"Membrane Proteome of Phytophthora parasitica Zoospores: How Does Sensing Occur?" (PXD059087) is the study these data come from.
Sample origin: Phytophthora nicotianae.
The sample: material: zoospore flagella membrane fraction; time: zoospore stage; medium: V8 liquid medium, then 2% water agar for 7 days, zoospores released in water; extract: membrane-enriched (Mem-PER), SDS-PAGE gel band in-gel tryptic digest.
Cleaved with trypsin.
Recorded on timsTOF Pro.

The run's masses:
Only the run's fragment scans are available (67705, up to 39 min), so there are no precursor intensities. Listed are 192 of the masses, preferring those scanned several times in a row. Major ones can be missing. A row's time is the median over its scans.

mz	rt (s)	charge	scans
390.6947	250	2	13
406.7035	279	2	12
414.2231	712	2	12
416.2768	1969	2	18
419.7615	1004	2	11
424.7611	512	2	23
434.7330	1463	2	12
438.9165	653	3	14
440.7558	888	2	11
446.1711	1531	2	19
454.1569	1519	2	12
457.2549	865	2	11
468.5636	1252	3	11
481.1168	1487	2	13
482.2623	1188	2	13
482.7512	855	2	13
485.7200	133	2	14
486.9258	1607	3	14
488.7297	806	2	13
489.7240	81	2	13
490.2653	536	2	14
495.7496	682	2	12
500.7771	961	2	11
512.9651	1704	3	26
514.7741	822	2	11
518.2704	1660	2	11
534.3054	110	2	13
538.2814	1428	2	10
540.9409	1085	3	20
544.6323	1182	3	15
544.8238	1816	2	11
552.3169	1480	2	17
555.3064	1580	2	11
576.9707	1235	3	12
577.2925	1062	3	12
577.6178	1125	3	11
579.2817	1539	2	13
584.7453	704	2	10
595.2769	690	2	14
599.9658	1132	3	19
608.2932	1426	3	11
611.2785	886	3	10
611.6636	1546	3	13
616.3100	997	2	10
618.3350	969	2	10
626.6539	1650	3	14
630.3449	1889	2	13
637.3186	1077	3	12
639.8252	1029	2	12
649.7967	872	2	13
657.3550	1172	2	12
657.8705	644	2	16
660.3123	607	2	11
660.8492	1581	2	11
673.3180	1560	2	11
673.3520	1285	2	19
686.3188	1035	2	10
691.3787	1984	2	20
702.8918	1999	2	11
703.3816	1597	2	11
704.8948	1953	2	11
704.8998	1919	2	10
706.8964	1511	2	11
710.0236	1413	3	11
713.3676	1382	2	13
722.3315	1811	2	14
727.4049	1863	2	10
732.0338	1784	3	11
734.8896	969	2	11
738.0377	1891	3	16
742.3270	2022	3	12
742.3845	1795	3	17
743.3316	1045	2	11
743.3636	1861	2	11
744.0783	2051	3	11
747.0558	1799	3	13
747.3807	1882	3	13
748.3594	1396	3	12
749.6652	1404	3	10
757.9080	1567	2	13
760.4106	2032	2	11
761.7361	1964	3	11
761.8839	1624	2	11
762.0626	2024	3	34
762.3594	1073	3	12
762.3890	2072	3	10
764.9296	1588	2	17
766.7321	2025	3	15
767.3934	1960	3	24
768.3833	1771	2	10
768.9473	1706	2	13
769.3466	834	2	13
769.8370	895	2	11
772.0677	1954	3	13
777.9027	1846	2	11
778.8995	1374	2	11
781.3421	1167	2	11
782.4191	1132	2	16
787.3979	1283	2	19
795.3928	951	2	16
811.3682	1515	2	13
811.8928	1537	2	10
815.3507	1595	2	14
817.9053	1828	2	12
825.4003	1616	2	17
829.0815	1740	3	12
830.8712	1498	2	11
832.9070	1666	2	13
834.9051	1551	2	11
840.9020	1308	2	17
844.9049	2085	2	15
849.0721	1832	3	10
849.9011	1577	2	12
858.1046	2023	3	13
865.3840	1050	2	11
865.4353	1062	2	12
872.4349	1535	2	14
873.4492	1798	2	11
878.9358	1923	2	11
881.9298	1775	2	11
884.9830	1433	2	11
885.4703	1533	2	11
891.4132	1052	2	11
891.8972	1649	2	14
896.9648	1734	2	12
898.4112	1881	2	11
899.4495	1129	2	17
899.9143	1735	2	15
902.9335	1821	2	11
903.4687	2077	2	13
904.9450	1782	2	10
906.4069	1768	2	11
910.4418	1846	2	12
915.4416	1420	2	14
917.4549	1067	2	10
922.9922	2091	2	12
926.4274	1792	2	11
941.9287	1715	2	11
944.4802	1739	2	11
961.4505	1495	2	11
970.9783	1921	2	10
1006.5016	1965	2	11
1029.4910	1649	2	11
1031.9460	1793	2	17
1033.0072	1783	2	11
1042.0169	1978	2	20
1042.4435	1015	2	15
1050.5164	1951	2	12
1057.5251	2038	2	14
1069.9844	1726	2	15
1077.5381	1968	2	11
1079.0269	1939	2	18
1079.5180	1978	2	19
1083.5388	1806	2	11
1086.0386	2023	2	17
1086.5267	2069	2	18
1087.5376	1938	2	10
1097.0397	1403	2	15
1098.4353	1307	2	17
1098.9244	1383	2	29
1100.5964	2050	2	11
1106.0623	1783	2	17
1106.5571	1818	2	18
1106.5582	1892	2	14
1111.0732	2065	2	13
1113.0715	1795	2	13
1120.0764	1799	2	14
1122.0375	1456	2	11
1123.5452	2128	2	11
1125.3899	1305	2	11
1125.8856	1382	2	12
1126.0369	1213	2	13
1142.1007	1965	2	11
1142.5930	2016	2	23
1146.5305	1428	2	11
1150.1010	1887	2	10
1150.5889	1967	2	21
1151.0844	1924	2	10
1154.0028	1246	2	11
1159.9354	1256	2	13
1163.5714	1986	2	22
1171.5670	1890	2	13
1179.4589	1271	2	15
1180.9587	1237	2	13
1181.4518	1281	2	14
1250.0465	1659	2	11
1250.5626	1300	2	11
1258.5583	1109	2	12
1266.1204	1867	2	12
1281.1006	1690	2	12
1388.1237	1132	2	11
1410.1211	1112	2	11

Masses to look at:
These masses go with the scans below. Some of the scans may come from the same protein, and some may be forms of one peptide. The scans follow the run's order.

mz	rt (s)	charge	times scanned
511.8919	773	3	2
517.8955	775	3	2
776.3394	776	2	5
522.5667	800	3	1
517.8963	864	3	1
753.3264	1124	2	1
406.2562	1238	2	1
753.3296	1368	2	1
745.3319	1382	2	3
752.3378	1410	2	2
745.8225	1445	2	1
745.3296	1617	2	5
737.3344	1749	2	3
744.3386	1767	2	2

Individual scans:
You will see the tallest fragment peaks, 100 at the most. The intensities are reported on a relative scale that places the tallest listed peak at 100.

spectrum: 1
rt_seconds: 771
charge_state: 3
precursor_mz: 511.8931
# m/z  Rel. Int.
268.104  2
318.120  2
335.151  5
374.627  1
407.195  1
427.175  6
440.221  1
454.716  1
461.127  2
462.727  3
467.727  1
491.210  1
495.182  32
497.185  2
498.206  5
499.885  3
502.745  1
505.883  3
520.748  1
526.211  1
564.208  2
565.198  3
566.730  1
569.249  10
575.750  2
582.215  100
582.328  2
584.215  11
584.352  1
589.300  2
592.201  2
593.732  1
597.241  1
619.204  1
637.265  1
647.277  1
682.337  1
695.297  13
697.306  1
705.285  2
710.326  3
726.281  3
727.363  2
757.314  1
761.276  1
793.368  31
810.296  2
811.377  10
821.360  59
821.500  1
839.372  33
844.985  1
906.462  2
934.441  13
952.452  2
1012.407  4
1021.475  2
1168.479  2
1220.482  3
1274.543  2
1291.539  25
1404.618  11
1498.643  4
Suggested sequence: ELAAHD[Dehydrated]GYLSC[Carbamidomethyl]C[Carbamidomethyl]R
Est. probability: 85%
Source protein: Guanine nucleotide-binding protein subunit beta (L916_20344, W2HXC8)
Marked peaks: 582.215 y4+, 821.360 b8-H2O+, 839.372 b8+, 495.182 y3+, 1291.539 y11+, 934.441 b9-H2O+, 695.297 y5+, 1404.618 y12+, 811.377 a8+, 335.151 y2+, 1012.407 y8+, 505.883 p-H2O+++, 1220.482 y10+, 318.120 y2-NH3+, 952.452 b9+, 1021.475 b10-H2O+, 564.208 y4-H2O+, 467.727 b9-H2O++, 637.265 y11-H2O++

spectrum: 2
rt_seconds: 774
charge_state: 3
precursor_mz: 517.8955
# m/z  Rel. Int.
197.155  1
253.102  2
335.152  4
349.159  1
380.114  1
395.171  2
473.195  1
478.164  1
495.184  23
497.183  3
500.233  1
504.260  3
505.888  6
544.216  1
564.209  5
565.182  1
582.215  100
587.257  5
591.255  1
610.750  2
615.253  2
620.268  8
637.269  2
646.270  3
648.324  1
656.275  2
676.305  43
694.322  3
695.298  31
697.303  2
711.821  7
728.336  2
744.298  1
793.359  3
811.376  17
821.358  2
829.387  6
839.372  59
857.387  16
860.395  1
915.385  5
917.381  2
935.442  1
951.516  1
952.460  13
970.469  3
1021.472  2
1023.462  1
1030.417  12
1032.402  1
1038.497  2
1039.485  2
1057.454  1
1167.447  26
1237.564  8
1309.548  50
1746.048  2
Compared with scan 1, the neutral mass is about 18.01 Da heavier. The peaks in common include scan 1's y2+, y3+, y4+ and y5+. Moved by the same mass: scan 1's b8+ to 857.387, b9+ to 970.469, y8+ to 1030.417, y11+ to 1309.548.
Suggested sequence: ELAAHDGYLSC[Carbamidomethyl]C[Carbamidomethyl]R
Est. probability: 99%
Source protein: Guanine nucleotide-binding protein subunit beta (L916_20344, W2HXC8)
Marked peaks: 582.215 y4+, 839.372 b8-H2O+, 1309.548 y11+, 676.305 b7-H2O+, 695.298 y5+, 495.184 y3+, 857.387 b8+, 952.460 b9-H2O+, 1030.417 y8+, 711.821 y12++, 829.387 a8+, 564.209 y4-H2O+, 915.385 y7+, 335.152 y2+, 694.322 b7+, 970.469 b9+, 504.260 b5-H2O+, 646.270 y11-H2O++, 395.171 int(AAHD), 610.750 y10-H2O++, 1039.485 b10-H2O+, 565.182 y4-NH3+

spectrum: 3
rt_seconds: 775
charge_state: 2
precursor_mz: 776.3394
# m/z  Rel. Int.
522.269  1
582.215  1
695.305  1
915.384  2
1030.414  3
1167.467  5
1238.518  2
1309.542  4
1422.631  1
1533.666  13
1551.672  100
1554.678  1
The same neutral mass as scan 2, at another charge and at about the same time. The peaks in common include that scan's y4+, y5+, y7+, y8+ and y11+.
Suggested sequence: ELAAHDGYLSC[Carbamidomethyl]C[Carbamidomethyl]R
Est. probability: 90%
Source protein: Guanine nucleotide-binding protein subunit beta (L916_20344, W2HXC8)
Marked peaks: 1551.672 p+, 1167.467 y9+, 1309.542 y11+, 1030.414 y8+, 1238.518 y10+, 915.384 y7+, 1422.631 y12+, 582.215 y4+, 695.305 y5+, 522.269 b5+

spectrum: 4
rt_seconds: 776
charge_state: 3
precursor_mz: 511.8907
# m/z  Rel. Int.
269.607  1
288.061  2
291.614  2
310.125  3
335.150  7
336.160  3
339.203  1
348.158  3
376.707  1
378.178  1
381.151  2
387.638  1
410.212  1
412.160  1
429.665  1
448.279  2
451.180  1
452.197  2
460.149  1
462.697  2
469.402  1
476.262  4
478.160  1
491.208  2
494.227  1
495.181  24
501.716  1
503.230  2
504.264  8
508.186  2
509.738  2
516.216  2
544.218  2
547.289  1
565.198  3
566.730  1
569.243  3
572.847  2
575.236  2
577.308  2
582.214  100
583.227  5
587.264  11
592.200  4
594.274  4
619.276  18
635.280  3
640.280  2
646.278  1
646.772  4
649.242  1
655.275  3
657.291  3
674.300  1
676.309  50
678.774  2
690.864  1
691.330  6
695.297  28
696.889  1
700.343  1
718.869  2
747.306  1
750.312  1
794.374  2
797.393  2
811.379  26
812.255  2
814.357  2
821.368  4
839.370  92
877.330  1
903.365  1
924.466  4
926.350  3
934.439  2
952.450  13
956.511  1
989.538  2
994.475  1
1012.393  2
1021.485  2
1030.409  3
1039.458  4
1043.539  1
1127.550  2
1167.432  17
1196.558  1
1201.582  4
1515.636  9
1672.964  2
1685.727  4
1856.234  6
Same neutral mass and time as scan 1, whose b8+, b9+, y2+, y3+, y4+, y5+ and y8+ recur. So it is probably the same peptide, although on its own this scan gives no match.
Suggested sequence: no reliable match

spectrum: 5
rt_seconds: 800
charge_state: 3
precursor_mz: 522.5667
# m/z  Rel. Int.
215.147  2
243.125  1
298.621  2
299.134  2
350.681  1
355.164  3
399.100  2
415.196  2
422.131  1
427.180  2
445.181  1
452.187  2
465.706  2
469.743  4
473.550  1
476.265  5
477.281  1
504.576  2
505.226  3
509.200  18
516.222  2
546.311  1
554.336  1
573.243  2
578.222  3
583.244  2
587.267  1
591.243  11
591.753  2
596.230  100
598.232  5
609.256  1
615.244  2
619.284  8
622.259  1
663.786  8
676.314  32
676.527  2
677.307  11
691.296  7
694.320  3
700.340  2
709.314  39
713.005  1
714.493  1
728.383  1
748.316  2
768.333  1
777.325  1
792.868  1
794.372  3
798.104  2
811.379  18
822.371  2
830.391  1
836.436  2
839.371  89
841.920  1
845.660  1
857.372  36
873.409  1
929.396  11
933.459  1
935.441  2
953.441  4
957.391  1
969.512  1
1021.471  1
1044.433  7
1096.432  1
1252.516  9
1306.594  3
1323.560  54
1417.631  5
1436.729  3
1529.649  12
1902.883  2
Against scan 2, this peptide measures about 14.01 Da heavier. The peaks in common include that scan's b7+ and b8+. Moved by the same mass: scan 2's y3+ to 509.200, y4+ to 596.230, y5+ to 709.314, y7+ to 929.396, y8+ to 1044.433.
Suggested sequence: ELAAHDGYLSC[Carbamidomethyl]C[Carbamidomethyl]R[Methyl]
Est. probability: 90%
Source protein: Guanine nucleotide-binding protein subunit beta (L916_20344, W2HXC8)
Marked peaks: 596.230 y4+, 839.371 b8-H2O+, 1323.560 y11+, 709.314 y5+, 857.372 b8+, 676.314 b7-H2O+, 509.200 y3+, 929.396 y7+, 591.243 y9++, 1252.516 y10+, 619.284 b6-H2O+, 691.296 y5-H2O+, 1044.433 y8+, 694.320 b7+, 355.164 y5++, 578.222 y4-H2O+, 298.621 y4++, 609.256 b11++

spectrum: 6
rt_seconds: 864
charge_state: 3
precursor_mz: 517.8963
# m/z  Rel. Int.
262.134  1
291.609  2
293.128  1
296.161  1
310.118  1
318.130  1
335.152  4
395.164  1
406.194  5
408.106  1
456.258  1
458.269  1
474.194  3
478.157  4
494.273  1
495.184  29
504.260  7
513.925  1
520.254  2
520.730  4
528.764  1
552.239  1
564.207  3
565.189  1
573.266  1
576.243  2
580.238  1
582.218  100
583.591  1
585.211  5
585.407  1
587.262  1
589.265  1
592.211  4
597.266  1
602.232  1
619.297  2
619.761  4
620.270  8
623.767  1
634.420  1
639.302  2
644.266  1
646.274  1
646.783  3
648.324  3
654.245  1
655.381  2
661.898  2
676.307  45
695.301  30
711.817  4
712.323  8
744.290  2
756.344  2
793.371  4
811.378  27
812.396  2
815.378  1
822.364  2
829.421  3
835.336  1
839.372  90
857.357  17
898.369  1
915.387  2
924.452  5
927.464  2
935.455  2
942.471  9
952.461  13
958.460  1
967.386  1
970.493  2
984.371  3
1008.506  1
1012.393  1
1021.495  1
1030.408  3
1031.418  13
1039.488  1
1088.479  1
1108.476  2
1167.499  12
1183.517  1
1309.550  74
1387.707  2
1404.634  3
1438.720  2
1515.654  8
Same precursor as scan 2. The peaks in common include scan 2's y2+, y3+, y4+, y5+, y7+, y8+, y11+ and y12++.
Suggested sequence: ELAAHDGYLSC[Carbamidomethyl]C[Carbamidomethyl]R
Est. probability: 99%
Source protein: Guanine nucleotide-binding protein subunit beta (L916_20344, W2HXC8)
Marked peaks: 582.218 y4+, 839.372 b8-H2O+, 1309.550 y11+, 676.307 b7-H2O+, 695.301 y5+, 495.184 y3+, 952.461 b9-H2O+, 504.260 b5-H2O+, 478.157 y3-NH3+, 711.817 y12++, 619.761 y10++, 335.152 y2+, 1404.634 y12-H2O+, 1030.408 y8+, 564.207 y4-H2O+, 915.387 y7+, 520.254 b10-H2O++, 291.609 y4++, 646.274 y11-H2O++, 1039.488 b10-H2O+, 310.118 int(HDG), 565.189 y4-NH3+, 296.161 b3-H2O+, 408.106 int(SC[Carbamidomethyl]C[Carbamidomethyl]), 898.369 y7-NH3+

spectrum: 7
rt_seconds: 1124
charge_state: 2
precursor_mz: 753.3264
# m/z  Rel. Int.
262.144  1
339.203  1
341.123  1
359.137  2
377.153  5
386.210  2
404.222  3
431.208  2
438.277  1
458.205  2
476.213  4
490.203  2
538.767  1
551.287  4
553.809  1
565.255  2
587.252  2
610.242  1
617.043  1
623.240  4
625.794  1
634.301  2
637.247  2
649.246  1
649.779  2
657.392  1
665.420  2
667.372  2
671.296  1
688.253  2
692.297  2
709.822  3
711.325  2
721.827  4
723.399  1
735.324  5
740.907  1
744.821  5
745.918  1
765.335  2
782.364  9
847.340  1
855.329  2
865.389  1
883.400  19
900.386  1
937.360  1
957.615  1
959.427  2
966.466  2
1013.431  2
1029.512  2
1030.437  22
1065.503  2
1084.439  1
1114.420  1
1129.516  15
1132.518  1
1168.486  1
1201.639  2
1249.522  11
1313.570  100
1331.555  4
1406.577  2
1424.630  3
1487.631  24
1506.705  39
Suggested sequence: SSW[Oxidation]VM[Oxidation]TC[Carbamidomethyl]AFEQK
Est. probability: 85%
Source protein: Guanine nucleotide-binding protein subunit beta (L916_20344, W2HXC8)
Marked peaks: 1313.570 y10-H2O+, 1030.437 y8+, 883.400 y7+, 1129.516 y9+, 782.364 y6+, 377.153 b3+, 744.821 p-NH3++, 551.287 y4+, 476.213 b4+, 1331.555 y10+, 623.240 b5+, 404.222 y3+, 1065.503 y9-CH4SO+, 359.137 b3-H2O+, 458.205 b4-H2O+, 386.210 y3-H2O+, 765.335 y6-NH3+, 565.255 y9++, 865.389 y7-H2O+, 1084.439 b9-H2O+, 937.360 b8-H2O+

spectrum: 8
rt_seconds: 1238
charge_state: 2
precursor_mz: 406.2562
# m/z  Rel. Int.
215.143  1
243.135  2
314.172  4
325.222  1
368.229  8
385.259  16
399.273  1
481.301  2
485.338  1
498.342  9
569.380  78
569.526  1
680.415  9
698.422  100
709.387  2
Suggested sequence: IQ[Deamidated]AIPLR
Est. probability: 99%
Source protein: Guanine nucleotide-binding protein subunit beta (L916_20344, W2HXC8)
Marked peaks: 698.422 y6+, 569.380 y5+, 385.259 y3+, 498.342 y4+, 368.229 y3-NH3+, 314.172 b3+, 243.135 b2+, 215.143 a2+

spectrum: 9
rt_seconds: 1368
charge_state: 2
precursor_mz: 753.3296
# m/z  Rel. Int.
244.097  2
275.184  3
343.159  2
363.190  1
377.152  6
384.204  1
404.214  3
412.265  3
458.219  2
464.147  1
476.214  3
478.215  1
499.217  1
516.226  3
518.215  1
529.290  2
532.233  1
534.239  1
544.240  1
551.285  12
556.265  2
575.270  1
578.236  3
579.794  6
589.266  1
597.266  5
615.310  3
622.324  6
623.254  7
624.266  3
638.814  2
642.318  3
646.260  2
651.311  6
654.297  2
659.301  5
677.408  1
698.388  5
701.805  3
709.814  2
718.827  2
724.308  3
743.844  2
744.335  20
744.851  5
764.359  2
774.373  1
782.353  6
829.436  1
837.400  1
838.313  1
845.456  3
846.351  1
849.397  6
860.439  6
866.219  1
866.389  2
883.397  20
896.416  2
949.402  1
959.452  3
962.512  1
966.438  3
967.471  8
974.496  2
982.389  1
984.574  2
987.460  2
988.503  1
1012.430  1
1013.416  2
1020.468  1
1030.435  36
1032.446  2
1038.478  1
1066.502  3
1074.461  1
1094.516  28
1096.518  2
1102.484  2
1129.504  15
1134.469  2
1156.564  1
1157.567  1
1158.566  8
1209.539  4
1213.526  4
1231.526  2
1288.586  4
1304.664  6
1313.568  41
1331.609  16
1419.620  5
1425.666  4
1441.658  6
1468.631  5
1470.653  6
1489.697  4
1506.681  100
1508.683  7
The same precursor as scan 7, but 4 min later. Recurring here: scan 7's b4+, b5+, y3+, y4+, y6+, y7+, y8+ and y9+.
Suggested sequence: SSW[Oxidation]VM[Oxidation]TC[Carbamidomethyl]AFEQK
Est. probability: 70%
Source protein: Guanine nucleotide-binding protein subunit beta (L916_20344, W2HXC8), if the peptide is right
Marked peaks: 1313.568 y10-H2O+, 1030.435 y8+, 883.397 y7+, 1129.504 y9+, 551.285 y4+, 623.254 b5+, 782.353 y6+, 622.324 y5+, 377.152 b3+, 476.214 b4+, 724.308 b6+, 966.438 y8-CH4SO+, 404.214 y3+, 709.814 y11++, 1013.416 y8-NH3+, 1012.430 y8-H2O+

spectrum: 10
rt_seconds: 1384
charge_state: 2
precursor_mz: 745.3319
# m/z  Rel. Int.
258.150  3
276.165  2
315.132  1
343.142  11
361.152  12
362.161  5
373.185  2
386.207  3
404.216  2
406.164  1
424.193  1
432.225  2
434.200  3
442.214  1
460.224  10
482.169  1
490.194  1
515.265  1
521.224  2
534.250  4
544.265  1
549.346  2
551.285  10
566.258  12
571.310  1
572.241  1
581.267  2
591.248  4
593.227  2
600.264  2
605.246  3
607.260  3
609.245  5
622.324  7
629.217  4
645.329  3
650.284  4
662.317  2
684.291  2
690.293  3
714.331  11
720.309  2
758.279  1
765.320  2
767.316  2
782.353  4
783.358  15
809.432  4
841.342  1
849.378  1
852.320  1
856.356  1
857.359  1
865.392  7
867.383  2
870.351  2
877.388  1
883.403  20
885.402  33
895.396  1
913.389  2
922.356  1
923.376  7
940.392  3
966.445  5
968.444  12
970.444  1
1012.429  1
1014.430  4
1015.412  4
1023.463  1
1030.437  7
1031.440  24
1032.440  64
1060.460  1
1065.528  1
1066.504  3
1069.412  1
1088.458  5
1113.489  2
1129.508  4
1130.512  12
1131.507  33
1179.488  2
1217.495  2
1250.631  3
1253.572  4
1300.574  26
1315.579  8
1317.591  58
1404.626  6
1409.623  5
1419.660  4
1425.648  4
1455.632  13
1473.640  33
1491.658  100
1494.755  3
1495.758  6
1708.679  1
Compared with scan 7, the neutral mass is about 15.99 Da lighter. The peaks in common include that scan's y3+, y4+, y6+, y7+, y8+ and y9+. Shifted by that mass: that scan's b4+ to 460.224, b5+ to 607.260, y10+ to 1315.579.
Suggested sequence: SSWVM[Oxidation]TC[Carbamidomethyl]AFEQK
Est. probability: 99%
Source protein: Guanine nucleotide-binding protein subunit beta (L916_20344, W2HXC8)
Marked peaks: 883.403 y7+, 361.152 b3+, 343.142 b3-H2O+, 460.224 b4+, 551.285 y4+, 1315.579 y10+, 622.324 y5+, 1030.437 y8+, 865.392 y7-H2O+, 966.445 y8-CH4SO+, 782.353 y6+, 1129.508 y9+, 386.207 y3-H2O+, 607.260 b5+, 690.293 b6-H2O+, 404.216 y3+, 432.225 a4+, 765.320 y6-NH3+, 442.214 b4-H2O+, 1012.429 y8-H2O+

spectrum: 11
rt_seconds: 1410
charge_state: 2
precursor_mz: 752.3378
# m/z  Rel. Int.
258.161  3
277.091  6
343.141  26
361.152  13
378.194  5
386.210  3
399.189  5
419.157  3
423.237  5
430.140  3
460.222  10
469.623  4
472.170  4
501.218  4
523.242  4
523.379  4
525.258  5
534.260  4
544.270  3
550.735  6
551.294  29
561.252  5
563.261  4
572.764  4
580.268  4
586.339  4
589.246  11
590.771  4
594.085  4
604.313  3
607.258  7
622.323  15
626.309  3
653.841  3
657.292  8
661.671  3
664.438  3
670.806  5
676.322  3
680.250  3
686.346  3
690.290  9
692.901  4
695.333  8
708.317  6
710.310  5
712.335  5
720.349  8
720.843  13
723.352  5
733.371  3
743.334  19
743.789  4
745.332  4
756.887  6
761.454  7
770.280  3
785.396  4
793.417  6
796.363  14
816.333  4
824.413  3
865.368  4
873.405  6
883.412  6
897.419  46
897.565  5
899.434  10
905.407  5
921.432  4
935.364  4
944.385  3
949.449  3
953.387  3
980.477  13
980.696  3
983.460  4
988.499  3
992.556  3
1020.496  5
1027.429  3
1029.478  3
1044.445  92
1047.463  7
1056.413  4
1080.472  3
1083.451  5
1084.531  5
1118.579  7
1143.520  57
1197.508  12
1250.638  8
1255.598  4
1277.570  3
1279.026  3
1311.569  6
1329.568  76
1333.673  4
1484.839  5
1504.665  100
Compared with scan 10, the neutral mass is about 14.01 Da heavier. Shared peaks include scan 10's b3+, b4+, b5+ and y5+. Moved by the same mass: scan 10's y6+ to 796.363, y7+ to 897.419, y8+ to 1044.445, y9+ to 1143.520.
Suggested sequence: SSWVM[Oxidation]TC[Propionamide]AFEQK
Est. probability: 90%
Source protein: Guanine nucleotide-binding protein subunit beta (L916_20344, W2HXC8)
Marked peaks: 1044.445 y8+, 1143.520 y9+, 897.419 y7+, 343.141 b3-H2O+, 743.334 p-H2O++, 622.323 y5+, 796.363 y6+, 361.152 b3+, 589.246 b5-H2O+, 460.222 b4+, 690.290 b6-H2O+, 607.258 b5+, 563.261 y9-H2O++, 534.260 y4-NH3+, 953.387 b8+, 1027.429 y8-NH3+, 604.313 y5-H2O+, 386.210 y3-H2O+

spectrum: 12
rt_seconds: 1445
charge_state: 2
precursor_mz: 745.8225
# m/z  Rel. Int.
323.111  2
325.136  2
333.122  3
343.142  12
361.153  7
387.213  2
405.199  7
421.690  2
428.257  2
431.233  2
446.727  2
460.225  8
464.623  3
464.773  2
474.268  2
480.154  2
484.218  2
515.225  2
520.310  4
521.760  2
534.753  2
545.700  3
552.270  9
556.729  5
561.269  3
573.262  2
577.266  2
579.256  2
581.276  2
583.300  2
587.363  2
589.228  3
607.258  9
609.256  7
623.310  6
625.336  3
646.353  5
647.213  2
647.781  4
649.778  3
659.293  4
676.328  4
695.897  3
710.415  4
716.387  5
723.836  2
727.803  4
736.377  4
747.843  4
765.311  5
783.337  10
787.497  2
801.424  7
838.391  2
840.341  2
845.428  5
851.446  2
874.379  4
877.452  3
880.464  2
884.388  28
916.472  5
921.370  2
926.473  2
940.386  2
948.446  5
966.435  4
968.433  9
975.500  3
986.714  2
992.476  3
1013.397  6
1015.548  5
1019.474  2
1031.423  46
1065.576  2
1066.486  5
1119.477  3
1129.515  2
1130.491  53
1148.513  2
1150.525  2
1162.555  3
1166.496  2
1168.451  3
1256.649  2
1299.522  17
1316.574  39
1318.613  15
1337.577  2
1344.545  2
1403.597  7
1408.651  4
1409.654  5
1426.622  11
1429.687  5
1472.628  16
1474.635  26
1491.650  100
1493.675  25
Compared with scan 10, the neutral mass is about 0.98 Da heavier. The peaks in common include that scan's b3+, b4+ and b5+. Moved by the same mass: that scan's y3+ to 405.199, y4+ to 552.270, y5+ to 623.310, y6+ to 783.337, y7+ to 884.388.
Suggested sequence: SSWVM[Oxidation]TC[Carbamidomethyl]AFEQ[Deamidated]K
Est. probability: 98%
Source protein: Guanine nucleotide-binding protein subunit beta (L916_20344, W2HXC8)
Marked peaks: 1130.491 y9+, 1031.423 y8+, 1316.574 y10+, 884.388 y7+, 343.142 b3-H2O+, 783.337 y6+, 552.270 y4+, 607.258 b5+, 460.225 b4+, 361.153 b3+, 405.199 y3+, 1403.597 y11+, 623.310 y5+, 649.778 y10-H2O++, 333.122 int(TC[Carbamidomethyl]A), 921.370 b8-H2O+, 1344.545 b11+

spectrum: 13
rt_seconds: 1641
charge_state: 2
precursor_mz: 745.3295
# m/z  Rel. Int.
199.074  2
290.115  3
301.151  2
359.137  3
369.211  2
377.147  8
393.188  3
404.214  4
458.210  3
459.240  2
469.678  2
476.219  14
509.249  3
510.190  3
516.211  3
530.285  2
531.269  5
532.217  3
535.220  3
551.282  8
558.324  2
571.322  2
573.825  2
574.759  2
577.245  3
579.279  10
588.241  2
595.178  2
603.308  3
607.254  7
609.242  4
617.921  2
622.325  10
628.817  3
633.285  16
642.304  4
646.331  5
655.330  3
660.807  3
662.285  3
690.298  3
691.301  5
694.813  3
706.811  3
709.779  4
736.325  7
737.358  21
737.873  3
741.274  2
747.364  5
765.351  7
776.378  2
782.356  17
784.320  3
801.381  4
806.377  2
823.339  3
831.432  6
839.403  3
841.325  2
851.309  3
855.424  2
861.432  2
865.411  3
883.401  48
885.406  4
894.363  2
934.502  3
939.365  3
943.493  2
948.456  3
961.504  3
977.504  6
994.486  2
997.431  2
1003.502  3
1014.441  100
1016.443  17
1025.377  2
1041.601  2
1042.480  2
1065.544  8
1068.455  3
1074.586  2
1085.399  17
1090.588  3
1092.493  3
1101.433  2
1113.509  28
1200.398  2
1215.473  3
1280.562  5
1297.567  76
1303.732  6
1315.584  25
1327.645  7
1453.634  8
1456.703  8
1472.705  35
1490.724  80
The same precursor as scan 10, but 4 min later. A modification may sit on another residue here, which would move the fragments between the two sites. The peaks in common include scan 10's b5+, y3+, y4+, y5+, y6+, y7+ and y10+.
Suggested sequence: SSW[Oxidation]VMTC[Carbamidomethyl]AFEQK
Est. probability: 99%
Source protein: Guanine nucleotide-binding protein subunit beta (L916_20344, W2HXC8)
Marked peaks: 1014.441 y8+, 1297.567 y10-H2O+, 883.401 y7+, 1113.509 y9+, 1315.584 y10+, 782.356 y6+, 476.219 b4+, 622.325 y5+, 377.147 b3+, 551.282 y4+, 607.254 b5+, 736.325 p-H2O++, 404.214 y3+, 939.365 b8+, 690.298 b6-H2O+, 458.210 b4-H2O+, 359.137 b3-H2O+, 1215.473 b10+, 290.115 int(SW[Oxidation]), 997.431 y8-NH3+

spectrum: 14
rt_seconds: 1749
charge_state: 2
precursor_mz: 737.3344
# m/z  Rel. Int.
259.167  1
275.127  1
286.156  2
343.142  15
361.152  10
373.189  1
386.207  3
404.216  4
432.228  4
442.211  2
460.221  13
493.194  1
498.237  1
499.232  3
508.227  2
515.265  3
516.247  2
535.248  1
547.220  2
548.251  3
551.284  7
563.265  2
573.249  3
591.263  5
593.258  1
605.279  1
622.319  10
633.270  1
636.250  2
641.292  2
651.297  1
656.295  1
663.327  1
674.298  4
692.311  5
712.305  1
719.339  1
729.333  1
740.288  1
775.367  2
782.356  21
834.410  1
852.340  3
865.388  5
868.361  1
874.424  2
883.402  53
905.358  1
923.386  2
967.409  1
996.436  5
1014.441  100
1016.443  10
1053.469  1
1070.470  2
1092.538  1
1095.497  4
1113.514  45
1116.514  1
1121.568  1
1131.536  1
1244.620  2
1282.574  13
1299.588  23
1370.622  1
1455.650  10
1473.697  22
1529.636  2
Against scan 13, this peptide measures about 15.99 Da lighter. Shared peaks include that scan's y3+, y4+, y5+, y6+, y7+, y8+ and y9+. Shifted by that mass: that scan's b3+ to 361.152, b4+ to 460.221, b5+ to 591.263, b8+ to 923.386, y10+ to 1299.588.
Suggested sequence: SSWVMTC[Carbamidomethyl]AFEQK
Est. probability: 99%
Source protein: Guanine nucleotide-binding protein subunit beta (L916_20344, W2HXC8)
Marked peaks: 1014.441 y8+, 883.402 y7+, 1113.514 y9+, 1299.588 y10+, 782.356 y6+, 343.142 b3-H2O+, 460.221 b4+, 1282.574 y10-NH3+, 361.152 b3+, 622.319 y5+, 551.284 y4+, 996.436 y8-H2O+, 591.263 b5+, 865.388 y7-H2O+, 692.311 b6+, 404.216 y3+, 674.298 b6-H2O+, 432.228 a4+, 1095.497 y9-H2O+, 548.251 y9-H2O++, 852.340 b7+, 573.249 b5-H2O+, 386.207 y3-H2O+, 641.292 y10-H2O++, 442.211 y7++, 563.265 a5+, 923.386 b8+, 286.156 int(WV), 905.358 b8-H2O+, 373.189 int(SWV)

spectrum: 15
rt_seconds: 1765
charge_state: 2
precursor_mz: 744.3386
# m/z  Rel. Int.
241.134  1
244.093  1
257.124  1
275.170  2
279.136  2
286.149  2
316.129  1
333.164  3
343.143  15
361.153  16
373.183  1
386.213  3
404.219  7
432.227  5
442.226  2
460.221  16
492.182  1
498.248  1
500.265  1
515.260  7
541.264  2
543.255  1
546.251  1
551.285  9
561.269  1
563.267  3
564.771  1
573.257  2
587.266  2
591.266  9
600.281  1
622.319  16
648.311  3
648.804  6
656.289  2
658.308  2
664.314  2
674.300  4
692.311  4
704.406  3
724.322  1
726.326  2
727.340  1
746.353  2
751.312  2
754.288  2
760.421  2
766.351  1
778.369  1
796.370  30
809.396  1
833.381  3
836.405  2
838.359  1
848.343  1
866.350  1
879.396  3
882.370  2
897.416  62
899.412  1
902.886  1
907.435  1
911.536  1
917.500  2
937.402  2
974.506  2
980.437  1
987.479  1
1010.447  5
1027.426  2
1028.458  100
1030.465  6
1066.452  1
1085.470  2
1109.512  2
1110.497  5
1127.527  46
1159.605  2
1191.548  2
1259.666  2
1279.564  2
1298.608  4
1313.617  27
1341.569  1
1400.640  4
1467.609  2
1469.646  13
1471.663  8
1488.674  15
Compared with scan 14, this peptide measures about 14.01 Da heavier. Recurring here: scan 14's b3+, b4+, b5+, b6+, y3+, y4+ and y5+. Moved by the same mass: scan 14's b7+ to 866.350, b8+ to 937.402, y6+ to 796.370, y7+ to 897.416, y8+ to 1028.458.
Suggested sequence: SSWVMTC[Propionamide]AFEQK
Est. probability: 90%
Source protein: Guanine nucleotide-binding protein subunit beta (L916_20344, W2HXC8)
Marked peaks: 1028.458 y8+, 897.416 y7+, 1127.527 y9+, 796.370 y6+, 1313.617 y10+, 361.153 b3+, 460.221 b4+, 622.319 y5+, 343.143 b3-H2O+, 591.266 b5+, 551.285 y4+, 404.219 y3+, 1110.497 y9-NH3+, 1010.447 y8-H2O+, 432.227 a4+, 674.300 b6-H2O+, 692.311 b6+, 1400.640 y11+, 563.267 a5+, 648.311 y10-H2O++, 879.396 y7-H2O+, 275.170 y2+, 937.402 b8+, 573.257 b5-H2O+, 664.314 a6+, 1109.512 y9-H2O+, 866.350 b7+, 1341.569 b11+, 848.343 b7-H2O+, 838.359 a7+, 1066.452 b9-H2O+, 778.369 y6-H2O+

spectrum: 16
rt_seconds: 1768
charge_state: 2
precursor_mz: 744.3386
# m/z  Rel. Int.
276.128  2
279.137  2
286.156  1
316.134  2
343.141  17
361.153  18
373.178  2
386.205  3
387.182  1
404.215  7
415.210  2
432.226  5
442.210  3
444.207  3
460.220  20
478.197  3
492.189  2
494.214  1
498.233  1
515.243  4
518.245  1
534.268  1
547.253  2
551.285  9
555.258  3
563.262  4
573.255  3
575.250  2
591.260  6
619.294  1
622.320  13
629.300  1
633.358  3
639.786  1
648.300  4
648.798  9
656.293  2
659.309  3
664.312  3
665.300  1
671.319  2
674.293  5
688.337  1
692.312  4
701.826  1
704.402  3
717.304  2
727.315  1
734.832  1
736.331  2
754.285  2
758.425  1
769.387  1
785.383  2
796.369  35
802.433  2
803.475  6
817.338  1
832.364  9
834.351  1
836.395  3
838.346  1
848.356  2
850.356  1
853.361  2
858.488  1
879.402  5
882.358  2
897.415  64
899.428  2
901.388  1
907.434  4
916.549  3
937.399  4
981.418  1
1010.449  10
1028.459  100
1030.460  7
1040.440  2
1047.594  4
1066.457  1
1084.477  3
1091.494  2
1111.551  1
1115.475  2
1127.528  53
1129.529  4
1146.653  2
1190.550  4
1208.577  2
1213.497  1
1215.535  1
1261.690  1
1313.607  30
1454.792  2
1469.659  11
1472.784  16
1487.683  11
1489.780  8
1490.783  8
The same precursor as scan 15 and at about the same time. The peaks in common include scan 15's y3+, y4+, y5+, y6+, y7+, y8+, y9+ and y10+.
Suggested sequence: SSWVMTC[Propionamide]AFEQK
Est. probability: 90%
Source protein: Guanine nucleotide-binding protein subunit beta (L916_20344, W2HXC8)
Marked peaks: 1028.459 y8+, 897.415 y7+, 1127.528 y9+, 796.369 y6+, 1313.607 y10+, 460.220 b4+, 361.153 b3+, 343.141 b3-H2O+, 622.320 y5+, 1010.449 y8-H2O+, 648.798 y10-NH3++, 551.285 y4+, 404.215 y3+, 591.260 b5+, 674.293 b6-H2O+, 879.402 y7-H2O+, 432.226 a4+, 937.399 b8+, 648.300 y10-H2O++, 692.312 b6+, 442.210 b4-H2O+, 664.312 a6+, 555.258 y9-H2O++, 573.255 b5-H2O+, 386.205 y3-H2O+, 1084.477 b9+, 848.356 b7-H2O+, 1066.457 b9-H2O+, 518.245 int(WVMT), 387.182 y3-NH3+, 1213.497 b10+, 286.156 int(WV)

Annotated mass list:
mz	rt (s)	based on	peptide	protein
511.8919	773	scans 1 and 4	ELAAHD[Dehydrated]GYLSC[Carbamidomethyl]C[Carbamidomethyl]R	Guanine nucleotide-binding protein subunit beta (W2HXC8)
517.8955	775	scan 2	ELAAHDGYLSC[Carbamidomethyl]C[Carbamidomethyl]R	Guanine nucleotide-binding protein subunit beta (W2HXC8)
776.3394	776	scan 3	ELAAHDGYLSC[Carbamidomethyl]C[Carbamidomethyl]R	Guanine nucleotide-binding protein subunit beta (W2HXC8)
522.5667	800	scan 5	ELAAHDGYLSC[Carbamidomethyl]C[Carbamidomethyl]R[Methyl]	Guanine nucleotide-binding protein subunit beta (W2HXC8)
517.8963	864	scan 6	ELAAHDGYLSC[Carbamidomethyl]C[Carbamidomethyl]R	Guanine nucleotide-binding protein subunit beta (W2HXC8)
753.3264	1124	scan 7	SSW[Oxidation]VM[Oxidation]TC[Carbamidomethyl]AFEQK	Guanine nucleotide-binding protein subunit beta (W2HXC8)
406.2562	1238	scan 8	IQ[Deamidated]AIPLR	Guanine nucleotide-binding protein subunit beta (W2HXC8)
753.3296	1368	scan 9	SSW[Oxidation]VM[Oxidation]TC[Carbamidomethyl]AFEQK (uncertain)	Guanine nucleotide-binding protein subunit beta (W2HXC8), if the peptide is right
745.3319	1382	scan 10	SSWVM[Oxidation]TC[Carbamidomethyl]AFEQK	Guanine nucleotide-binding protein subunit beta (W2HXC8)
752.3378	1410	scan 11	SSWVM[Oxidation]TC[Propionamide]AFEQK	Guanine nucleotide-binding protein subunit beta (W2HXC8)
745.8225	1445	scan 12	SSWVM[Oxidation]TC[Carbamidomethyl]AFEQ[Deamidated]K	Guanine nucleotide-binding protein subunit beta (W2HXC8)
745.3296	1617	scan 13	SSW[Oxidation]VMTC[Carbamidomethyl]AFEQK	Guanine nucleotide-binding protein subunit beta (W2HXC8)
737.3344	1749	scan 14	SSWVMTC[Carbamidomethyl]AFEQK	Guanine nucleotide-binding protein subunit beta (W2HXC8)
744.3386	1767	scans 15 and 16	SSWVMTC[Propionamide]AFEQK	Guanine nucleotide-binding protein subunit beta (W2HXC8)

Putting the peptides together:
- Scans 1, 2, 3, 5, 6, 7, 8, 10, 11, 12, 13, 14, 15 and 16: 3 peptides of Guanine nucleotide-binding protein subunit beta (L916_20344, W2HXC8). These scans cover residues 91-109 and 139-151 of its 344 residues. Scan 9 may belong here too.